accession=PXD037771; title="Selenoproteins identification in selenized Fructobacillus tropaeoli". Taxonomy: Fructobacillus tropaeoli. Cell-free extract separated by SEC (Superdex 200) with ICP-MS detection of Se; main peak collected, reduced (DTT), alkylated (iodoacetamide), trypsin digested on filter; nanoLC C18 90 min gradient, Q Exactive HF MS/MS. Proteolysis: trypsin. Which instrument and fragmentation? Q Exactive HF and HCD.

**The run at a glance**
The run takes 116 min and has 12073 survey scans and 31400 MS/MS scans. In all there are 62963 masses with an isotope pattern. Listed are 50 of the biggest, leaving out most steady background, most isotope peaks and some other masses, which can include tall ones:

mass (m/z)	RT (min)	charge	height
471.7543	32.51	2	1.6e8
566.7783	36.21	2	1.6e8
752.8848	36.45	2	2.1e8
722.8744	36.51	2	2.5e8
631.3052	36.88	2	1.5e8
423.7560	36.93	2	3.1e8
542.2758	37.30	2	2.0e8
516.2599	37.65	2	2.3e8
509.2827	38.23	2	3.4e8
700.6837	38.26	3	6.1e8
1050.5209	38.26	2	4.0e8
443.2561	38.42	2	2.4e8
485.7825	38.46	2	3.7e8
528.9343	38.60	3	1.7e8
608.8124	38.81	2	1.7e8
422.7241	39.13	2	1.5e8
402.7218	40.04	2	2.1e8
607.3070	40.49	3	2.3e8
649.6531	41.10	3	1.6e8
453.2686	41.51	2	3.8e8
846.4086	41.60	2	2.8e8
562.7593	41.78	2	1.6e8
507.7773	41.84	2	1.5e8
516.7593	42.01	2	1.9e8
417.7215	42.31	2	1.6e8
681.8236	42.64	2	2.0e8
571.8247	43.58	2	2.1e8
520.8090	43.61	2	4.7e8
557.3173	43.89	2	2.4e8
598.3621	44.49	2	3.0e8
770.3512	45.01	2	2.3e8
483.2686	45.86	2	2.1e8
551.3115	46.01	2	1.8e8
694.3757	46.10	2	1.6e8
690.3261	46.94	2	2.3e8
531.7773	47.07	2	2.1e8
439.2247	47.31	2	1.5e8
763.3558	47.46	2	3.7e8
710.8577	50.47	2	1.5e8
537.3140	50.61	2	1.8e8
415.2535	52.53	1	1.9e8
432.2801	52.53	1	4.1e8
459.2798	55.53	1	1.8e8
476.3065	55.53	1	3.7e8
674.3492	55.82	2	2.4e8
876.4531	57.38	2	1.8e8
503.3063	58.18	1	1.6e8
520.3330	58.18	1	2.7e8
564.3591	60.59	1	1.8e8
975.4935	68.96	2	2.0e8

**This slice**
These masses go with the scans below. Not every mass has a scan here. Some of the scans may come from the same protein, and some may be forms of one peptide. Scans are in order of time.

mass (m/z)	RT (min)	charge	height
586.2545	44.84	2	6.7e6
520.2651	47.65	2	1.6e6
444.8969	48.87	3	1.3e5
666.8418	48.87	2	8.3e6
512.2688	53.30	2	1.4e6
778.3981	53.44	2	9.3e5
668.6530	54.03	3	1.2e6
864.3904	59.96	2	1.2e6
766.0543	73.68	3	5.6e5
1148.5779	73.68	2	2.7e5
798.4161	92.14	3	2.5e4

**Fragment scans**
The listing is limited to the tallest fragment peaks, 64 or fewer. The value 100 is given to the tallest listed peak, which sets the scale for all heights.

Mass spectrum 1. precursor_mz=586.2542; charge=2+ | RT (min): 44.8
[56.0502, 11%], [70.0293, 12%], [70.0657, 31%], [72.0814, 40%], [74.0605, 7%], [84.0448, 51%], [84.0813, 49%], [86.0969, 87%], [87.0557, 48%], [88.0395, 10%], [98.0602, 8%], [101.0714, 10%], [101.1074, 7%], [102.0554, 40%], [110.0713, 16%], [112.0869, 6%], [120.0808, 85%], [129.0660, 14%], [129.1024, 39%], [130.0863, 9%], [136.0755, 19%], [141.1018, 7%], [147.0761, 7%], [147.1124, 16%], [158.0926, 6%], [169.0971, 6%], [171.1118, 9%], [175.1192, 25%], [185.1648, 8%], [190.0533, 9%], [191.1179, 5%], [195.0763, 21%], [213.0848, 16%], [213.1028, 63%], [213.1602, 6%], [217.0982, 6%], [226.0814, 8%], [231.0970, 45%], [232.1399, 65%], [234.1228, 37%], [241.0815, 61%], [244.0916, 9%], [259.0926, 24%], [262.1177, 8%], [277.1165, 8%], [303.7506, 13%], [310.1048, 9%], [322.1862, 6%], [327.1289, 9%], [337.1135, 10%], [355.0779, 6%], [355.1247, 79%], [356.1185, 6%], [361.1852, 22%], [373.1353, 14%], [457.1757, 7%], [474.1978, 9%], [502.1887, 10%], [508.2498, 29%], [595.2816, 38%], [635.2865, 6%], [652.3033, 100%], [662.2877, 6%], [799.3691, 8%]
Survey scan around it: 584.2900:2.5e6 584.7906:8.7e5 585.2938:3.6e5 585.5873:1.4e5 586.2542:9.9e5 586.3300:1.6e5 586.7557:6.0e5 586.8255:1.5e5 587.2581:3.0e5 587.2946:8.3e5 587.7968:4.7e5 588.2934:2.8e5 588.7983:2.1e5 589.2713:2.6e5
Ions assigned: y1 +R (175.1192); y2 +G (232.1399); y3 +E (361.1852); y4 +F (508.2498); y5 +S (595.2816); y6 +G (652.3033); y7 +F (799.3691); b2 +EE (259.0926); b3 +N (373.1353); y1-NH3 (158.0926); b2-H2O (241.0815); b3-H2O (355.1247); b4-H2O (502.1887); a1 (102.0554); a2 (231.0970); int. EN-H2O (226.0814); int. NF-CO (234.1228); int. EN (244.0916); int. NF (262.1177); int. FE (277.1165); imm(E-H2O) (84.0448); imm(N) (87.0557); imm(R-NH3) (112.0869); imm(F) (120.0808)
Leading candidate: EENFGSFEGR [secure]
From: Broad specificity phosphatase PhoE (PhoE) (FTRO_0060940, A0A3F3H0P5)

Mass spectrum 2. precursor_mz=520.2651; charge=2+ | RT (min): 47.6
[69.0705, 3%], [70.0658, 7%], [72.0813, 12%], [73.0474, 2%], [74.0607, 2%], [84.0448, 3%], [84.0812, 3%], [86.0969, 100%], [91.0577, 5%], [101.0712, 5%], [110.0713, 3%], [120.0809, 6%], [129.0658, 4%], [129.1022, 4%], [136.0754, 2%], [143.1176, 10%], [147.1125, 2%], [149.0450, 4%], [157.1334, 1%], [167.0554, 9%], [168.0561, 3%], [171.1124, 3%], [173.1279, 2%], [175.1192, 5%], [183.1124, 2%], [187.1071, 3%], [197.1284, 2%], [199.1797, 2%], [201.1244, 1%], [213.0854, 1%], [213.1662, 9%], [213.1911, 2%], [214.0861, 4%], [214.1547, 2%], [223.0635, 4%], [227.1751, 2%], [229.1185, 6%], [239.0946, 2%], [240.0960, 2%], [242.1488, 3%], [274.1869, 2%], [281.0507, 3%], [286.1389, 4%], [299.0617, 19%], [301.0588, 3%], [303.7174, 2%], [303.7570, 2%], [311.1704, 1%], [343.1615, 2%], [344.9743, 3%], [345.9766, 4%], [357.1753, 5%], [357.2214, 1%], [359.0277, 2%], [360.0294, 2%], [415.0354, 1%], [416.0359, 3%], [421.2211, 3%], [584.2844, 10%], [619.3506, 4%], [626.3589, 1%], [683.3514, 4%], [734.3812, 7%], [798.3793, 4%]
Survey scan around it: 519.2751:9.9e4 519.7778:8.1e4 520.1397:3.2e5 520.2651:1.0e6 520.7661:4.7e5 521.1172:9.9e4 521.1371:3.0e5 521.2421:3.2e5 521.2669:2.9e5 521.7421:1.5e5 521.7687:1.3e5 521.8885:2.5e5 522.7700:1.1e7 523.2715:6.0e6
Ions assigned: y1 +R (175.1192); y2 +V (274.1869); y3 +M[Oxidation] (421.2211); y4 +Y (584.2844); y5 +V (683.3514); y6 +D (798.3793); b2 +AG (129.0658); b3 +I (242.1488); b4 +D (357.1753); y3-CH4SO (357.2214); y5-CH4SO (619.3506); y6-CH4SO (734.3812); a2 (101.0712); a3 (214.1547); int. GI-CO (143.1176); int. GI (171.1124); int. ID-CO (201.1244); int. ID (229.1185); int. GID (286.1389); imm(V) (72.0813); imm(L/I) (86.0969); imm(Y) (136.0754)
Leading candidate: AGIDVYM[Oxidation]VR [secure]
From: Broad specificity phosphatase PhoE (PhoE) (FTRO_0060940, A0A3F3H0P5)

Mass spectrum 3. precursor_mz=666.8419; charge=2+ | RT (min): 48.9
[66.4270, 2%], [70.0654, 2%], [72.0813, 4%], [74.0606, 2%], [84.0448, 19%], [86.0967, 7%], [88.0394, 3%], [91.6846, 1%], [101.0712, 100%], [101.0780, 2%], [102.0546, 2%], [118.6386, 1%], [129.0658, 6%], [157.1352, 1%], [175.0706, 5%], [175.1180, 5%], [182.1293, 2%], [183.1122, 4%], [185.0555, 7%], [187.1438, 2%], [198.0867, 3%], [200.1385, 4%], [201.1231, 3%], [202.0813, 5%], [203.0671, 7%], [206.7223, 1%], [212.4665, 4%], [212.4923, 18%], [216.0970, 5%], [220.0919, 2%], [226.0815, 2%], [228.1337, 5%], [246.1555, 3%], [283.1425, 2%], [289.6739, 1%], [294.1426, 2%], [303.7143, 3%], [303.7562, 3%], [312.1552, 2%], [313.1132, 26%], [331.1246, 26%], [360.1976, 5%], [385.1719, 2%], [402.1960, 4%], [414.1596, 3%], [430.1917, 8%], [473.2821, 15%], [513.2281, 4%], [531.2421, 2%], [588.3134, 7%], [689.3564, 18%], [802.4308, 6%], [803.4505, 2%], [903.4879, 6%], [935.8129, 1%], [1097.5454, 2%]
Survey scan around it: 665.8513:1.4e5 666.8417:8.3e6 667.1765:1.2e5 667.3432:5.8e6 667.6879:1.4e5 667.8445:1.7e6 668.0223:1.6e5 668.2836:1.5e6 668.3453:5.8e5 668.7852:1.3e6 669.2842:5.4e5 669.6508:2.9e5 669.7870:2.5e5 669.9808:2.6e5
Ions assigned: y1 +R (175.1180); y2 +A (246.1555); y3 +N (360.1976); y4 +L (473.2821); y5 +D (588.3134); y6 +T (689.3564); y7 +L (802.4308); y8 +T (903.4879); b2 +DS (203.0671); b3 +Q (331.1246); b4 +V (430.1917); b5 +T (531.2421); b2-H2O (185.0555); b3-H2O (313.1132); b5-H2O (513.2281); a1 (88.0394); a2 (175.0706); a4 (402.1960); int. VT-H2O (183.1122); int. SQ-H2O (198.0867); int. QV-CO (200.1385); int. VT (201.1231); int. SQ (216.0970); int. QV (228.1337); imm(V) (72.0813); imm(T) (74.0606); imm(Q-NH3) (84.0448); imm(L/I) (86.0967); imm(Q) (101.0712)
Leading candidate: DSQVTLTDLNAR [secure]
From: Broad specificity phosphatase PhoE (PhoE) (FTRO_0060940, A0A3F3H0P5)

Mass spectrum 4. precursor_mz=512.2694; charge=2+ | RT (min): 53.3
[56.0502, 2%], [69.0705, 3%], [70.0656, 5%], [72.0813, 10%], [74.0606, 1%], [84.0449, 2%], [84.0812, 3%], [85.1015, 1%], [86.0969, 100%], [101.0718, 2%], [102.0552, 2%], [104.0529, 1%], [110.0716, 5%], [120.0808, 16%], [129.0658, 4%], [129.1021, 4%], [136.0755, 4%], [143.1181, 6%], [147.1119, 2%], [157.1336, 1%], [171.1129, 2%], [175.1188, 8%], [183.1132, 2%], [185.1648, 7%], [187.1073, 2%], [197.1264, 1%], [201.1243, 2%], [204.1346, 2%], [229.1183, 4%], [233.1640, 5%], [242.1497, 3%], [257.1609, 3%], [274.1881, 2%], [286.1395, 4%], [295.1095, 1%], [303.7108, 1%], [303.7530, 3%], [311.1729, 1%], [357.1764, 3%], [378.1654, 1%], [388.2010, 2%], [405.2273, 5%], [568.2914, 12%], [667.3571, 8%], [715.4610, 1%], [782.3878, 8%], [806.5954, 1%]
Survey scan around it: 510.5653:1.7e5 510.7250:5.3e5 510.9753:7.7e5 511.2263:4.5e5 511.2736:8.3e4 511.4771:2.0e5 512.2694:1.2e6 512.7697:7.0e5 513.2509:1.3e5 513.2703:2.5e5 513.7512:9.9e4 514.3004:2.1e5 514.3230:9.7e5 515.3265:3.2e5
Against scan 2, the neutral mass is about 15.99 Da lighter. Recurring here: that scan's b2, b3, b4, y1 and y2. Moved by the same mass: that scan's y3 to 405.2273, y4 to 568.2914, y5 to 667.3571, y6 to 782.3878.
Ions assigned: y1 +R (175.1188); y2 +V (274.1881); y3 +M (405.2273); y4 +Y (568.2914); y5 +V (667.3571); y6 +D (782.3878); b2 +AG (129.0658); b3 +I (242.1497); b4 +D (357.1764); y2-NH3 (257.1609); y3-NH3 (388.2010); a2 (101.0718); int. GI-CO (143.1181); int. GI (171.1129); int. ID-CO (201.1243); int. ID (229.1183); int. GID (286.1395); int. YM (295.1095); int. DVY (378.1654); imm(V) (72.0813); imm(L/I) (86.0969); imm(M) (104.0529); imm(Y) (136.0755)
Leading candidate: AGIDVYMVR [secure]
From: Broad specificity phosphatase PhoE (PhoE) (FTRO_0060940, A0A3F3H0P5)

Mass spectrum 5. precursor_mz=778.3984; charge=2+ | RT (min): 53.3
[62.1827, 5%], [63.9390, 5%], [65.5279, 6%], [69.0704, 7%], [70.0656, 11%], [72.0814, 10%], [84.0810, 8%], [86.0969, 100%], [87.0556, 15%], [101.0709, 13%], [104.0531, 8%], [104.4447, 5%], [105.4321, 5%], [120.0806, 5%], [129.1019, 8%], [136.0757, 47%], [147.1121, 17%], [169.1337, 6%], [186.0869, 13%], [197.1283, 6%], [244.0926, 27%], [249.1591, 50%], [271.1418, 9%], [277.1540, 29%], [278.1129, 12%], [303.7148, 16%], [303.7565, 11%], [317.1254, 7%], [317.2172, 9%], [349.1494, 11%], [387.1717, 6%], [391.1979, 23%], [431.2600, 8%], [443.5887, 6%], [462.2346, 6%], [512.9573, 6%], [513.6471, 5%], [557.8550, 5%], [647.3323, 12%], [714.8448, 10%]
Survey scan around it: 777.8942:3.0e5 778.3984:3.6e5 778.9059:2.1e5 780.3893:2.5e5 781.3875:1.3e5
Ions assigned: y1 +K (147.1121); y3 +AV (317.2172); y4 +N (431.2600); y6 +SE (647.3323); b2 +IY (277.1540); b3 +N (391.1979); b4 +A (462.2346); y1-H2O (129.1019); a2 (249.1591); int. NA (186.0869); int. EN (244.0926); int. YN (278.1129); int. NAM (317.1254); int. YNA (349.1494); imm(V) (72.0814); imm(K-NH3) (84.0810); imm(L/I) (86.0969); imm(N) (87.0556); imm(M) (104.0531); imm(Y) (136.0757)
Leading candidate: IYNAMTTLSENAVK selected as M+1 [secure]
From: Hydrolyzes c-di-AMP and oligoRNAs (NrnA) (R53137_KAKDMLNK_00388, A0ABM9MQG3)

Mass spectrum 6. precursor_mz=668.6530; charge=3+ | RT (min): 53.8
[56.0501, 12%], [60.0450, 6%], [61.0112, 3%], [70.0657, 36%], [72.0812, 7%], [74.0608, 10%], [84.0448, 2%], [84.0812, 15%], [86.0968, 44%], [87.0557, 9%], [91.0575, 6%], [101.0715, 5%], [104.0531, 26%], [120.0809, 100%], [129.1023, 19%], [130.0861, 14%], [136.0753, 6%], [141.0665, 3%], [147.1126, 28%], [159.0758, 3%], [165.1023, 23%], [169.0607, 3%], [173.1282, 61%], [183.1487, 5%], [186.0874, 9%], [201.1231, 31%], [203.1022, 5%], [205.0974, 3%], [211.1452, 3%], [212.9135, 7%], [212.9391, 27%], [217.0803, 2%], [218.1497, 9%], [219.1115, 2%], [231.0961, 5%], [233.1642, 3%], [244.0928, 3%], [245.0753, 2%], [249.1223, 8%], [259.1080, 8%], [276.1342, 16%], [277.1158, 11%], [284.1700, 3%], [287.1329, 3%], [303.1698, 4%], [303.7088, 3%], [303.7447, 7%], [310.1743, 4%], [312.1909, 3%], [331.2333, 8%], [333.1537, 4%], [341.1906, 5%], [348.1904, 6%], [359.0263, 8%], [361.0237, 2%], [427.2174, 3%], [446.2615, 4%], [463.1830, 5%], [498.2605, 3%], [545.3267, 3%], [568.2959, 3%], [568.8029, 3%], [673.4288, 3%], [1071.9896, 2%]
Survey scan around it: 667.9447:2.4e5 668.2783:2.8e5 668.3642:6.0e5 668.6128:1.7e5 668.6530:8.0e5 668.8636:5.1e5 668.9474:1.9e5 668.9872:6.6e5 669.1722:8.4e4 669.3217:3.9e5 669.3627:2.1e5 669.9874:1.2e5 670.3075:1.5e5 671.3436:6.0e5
Ions assigned: y1 +K (147.1126); y1(2+) (74.0608); y2 +H (284.1700); y3 +G (341.1906); b2 +FQ (276.1342); b3 +G (333.1537); y1-H2O (129.1023); y1-NH3 (130.0861); b2-NH3 (259.1080); int. DAG (244.0928); int. PLT (312.1909); int. PLTD (427.2174); imm(S) (60.0450); imm(P) (70.0657); imm(Q-NH3) (84.0448); imm(K-NH3) (84.0812); imm(L/I) (86.0968); imm(Q) (101.0715); imm(F) (120.0809)
Leading candidate: FQGFSDAPLTDAGIQDGHK [probable]
From: Broad specificity phosphatase PhoE (PhoE) (FTRO_0060940, A0A3F3H0P5)
Probable second peptide in the scan: SLFEADKVDLAK (2+), giving b2 (201.1231); y2 (218.1497); y3 (331.2333); b3 (348.1904); y4 (446.2615); y5 (545.3267)

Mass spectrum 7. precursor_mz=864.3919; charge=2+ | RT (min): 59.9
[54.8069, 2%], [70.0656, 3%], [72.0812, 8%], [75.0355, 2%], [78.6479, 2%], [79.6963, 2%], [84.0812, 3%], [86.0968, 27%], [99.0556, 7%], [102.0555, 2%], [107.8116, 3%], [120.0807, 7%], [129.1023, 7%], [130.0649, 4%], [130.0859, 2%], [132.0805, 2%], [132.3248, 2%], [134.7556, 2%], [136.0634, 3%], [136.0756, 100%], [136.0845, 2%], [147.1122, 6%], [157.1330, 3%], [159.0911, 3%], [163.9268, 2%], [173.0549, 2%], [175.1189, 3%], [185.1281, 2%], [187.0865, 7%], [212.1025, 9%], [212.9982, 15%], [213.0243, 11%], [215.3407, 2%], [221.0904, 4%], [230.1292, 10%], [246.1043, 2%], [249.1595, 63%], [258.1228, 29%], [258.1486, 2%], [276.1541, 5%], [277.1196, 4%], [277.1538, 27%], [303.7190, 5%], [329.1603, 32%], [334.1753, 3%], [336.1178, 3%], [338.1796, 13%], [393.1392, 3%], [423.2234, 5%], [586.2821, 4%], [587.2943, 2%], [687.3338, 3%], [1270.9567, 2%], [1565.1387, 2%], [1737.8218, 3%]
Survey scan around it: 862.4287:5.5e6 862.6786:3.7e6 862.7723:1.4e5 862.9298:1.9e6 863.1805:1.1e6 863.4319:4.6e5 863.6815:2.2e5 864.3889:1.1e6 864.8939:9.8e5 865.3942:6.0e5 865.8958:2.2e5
Ions assigned: y1 +R (175.1189); y2 +Y (338.1796); b2 +AW (258.1228); b3 +A (329.1603); a2 (230.1292); int. AI-CO (157.1330); int. GD (173.0549); int. AI (185.1281); int. FE (277.1196); int. GDY (336.1178); imm(L/I) (86.0968); imm(E) (102.0555); imm(F) (120.0807); imm(Y) (136.0756); imm(W) (159.0911)
Leading candidate: AWAIFEEQENGDYR [favoured]
From: Hydrolyzes c-di-AMP and oligoRNAs (NrnA) (R53137_KAKDMLNK_00388, A0ABM9MQG3), if the peptide is right

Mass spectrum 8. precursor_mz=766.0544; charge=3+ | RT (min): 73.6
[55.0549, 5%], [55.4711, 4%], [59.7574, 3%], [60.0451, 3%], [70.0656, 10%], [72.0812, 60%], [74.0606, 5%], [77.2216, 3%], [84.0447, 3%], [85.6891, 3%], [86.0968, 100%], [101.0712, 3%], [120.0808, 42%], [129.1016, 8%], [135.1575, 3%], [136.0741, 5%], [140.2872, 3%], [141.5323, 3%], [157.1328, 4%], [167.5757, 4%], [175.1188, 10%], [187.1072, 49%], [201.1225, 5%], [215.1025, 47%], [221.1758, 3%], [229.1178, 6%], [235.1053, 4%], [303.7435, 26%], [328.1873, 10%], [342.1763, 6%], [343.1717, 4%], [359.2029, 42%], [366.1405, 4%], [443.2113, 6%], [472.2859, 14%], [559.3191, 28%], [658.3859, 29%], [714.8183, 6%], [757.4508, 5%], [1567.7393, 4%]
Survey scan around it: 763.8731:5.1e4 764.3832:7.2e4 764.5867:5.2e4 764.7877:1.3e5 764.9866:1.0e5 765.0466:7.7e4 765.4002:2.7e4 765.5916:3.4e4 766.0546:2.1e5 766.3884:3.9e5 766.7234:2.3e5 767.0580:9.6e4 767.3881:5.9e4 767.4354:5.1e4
Ions assigned: y1 +R (175.1188); y3 +PS (359.2029); y4 +I (472.2859); y5 +S (559.3191); y6 +V (658.3859); y7 +V (757.4508); b2 +DV (215.1025); b3 +I (328.1873); b4 +D (443.2113); y3-NH3 (342.1763); a2 (187.1072); int. SI (201.1225); int. ID (229.1178); int. SF (235.1053); imm(S) (60.0451); imm(P) (70.0656); imm(V) (72.0812); imm(T) (74.0606); imm(L/I) (86.0968); imm(F) (120.0808)
Leading candidate: DVIDSFDLGNAGTSFVVSIPSR [probable]
From: Hydrolyzes c-di-AMP and oligoRNAs (NrnA) (R53137_KAKDMLNK_00388, A0ABM9MQG3)

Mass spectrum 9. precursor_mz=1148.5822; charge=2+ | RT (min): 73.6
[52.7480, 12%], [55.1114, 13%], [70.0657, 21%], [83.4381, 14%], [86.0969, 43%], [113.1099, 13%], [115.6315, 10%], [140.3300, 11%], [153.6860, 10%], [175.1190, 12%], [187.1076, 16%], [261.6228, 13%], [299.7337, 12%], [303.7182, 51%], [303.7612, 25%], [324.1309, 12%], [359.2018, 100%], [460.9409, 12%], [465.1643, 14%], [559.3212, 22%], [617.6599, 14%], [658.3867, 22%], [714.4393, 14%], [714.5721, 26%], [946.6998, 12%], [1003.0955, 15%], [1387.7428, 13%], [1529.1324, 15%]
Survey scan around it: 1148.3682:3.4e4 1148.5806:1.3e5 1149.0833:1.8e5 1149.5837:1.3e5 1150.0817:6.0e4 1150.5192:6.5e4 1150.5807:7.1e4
The same neutral mass as scan 8, at another charge and at about the same time. Shared peaks include scan 8's y1, y3, y5 and y6.
Ions assigned: y1 +R (175.1190); y3 +PS (359.2018); y5 +SI (559.3212); y6 +V (658.3867); a2 (187.1076); int. DSFD (465.1643); imm(P) (70.0657); imm(L/I) (86.0969)
Leading candidate: DVIDSFDLGNAGTSFVVSIPSR [uncertain]
From: Hydrolyzes c-di-AMP and oligoRNAs (NrnA) (R53137_KAKDMLNK_00388, A0ABM9MQG3), if the peptide is right

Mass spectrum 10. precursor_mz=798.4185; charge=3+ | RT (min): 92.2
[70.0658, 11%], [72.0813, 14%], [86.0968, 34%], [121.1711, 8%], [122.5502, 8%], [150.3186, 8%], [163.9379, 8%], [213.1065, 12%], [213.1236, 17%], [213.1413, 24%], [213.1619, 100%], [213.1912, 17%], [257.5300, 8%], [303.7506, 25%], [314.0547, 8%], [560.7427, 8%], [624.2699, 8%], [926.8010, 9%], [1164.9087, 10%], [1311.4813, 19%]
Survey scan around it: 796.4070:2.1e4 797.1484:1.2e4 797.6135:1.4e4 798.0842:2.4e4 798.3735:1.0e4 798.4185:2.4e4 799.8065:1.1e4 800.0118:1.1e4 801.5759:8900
Ions assigned: none made
Leading candidate: no confident match

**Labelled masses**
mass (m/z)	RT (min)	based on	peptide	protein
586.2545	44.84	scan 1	EENFGSFEGR	Broad specificity phosphatase PhoE (PhoE) (A0A3F3H0P5)
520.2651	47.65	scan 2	AGIDVYM[Oxidation]VR	Broad specificity phosphatase PhoE (PhoE) (A0A3F3H0P5)
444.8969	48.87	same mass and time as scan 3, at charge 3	DSQVTLTDLNAR	Broad specificity phosphatase PhoE (PhoE) (A0A3F3H0P5)
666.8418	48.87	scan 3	DSQVTLTDLNAR	Broad specificity phosphatase PhoE (PhoE) (A0A3F3H0P5)
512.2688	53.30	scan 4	AGIDVYMVR	Broad specificity phosphatase PhoE (PhoE) (A0A3F3H0P5)
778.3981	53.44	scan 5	IYNAMTTLSENAVK selected as M+1	Hydrolyzes c-di-AMP and oligoRNAs (NrnA) (A0ABM9MQG3)
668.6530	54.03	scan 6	FQGFSDAPLTDAGIQDGHK	Broad specificity phosphatase PhoE (PhoE) (A0A3F3H0P5)
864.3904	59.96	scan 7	AWAIFEEQENGDYR (uncertain)	Hydrolyzes c-di-AMP and oligoRNAs (NrnA) (A0ABM9MQG3), if the peptide is right
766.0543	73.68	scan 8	DVIDSFDLGNAGTSFVVSIPSR	Hydrolyzes c-di-AMP and oligoRNAs (NrnA) (A0ABM9MQG3)
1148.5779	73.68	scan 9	DVIDSFDLGNAGTSFVVSIPSR (uncertain)	Hydrolyzes c-di-AMP and oligoRNAs (NrnA) (A0ABM9MQG3), if the peptide is right
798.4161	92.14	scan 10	unknown	-

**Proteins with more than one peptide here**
- Scans 1, 2, 3, 4 and 6: 4 peptides of Broad specificity phosphatase PhoE (PhoE) (FTRO_0060940, A0A3F3H0P5). These scans cover residues 2-10, 22-40 and 88-109 of its 223 residues.
- Scans 5 and 8: 2 peptides of Hydrolyzes c-di-AMP and oligoRNAs (NrnA) (R53137_KAKDMLNK_00388, A0ABM9MQG3). These scans cover residues 192-205 and 229-250 of its 322 residues. Scans 7 and 9 may belong here too.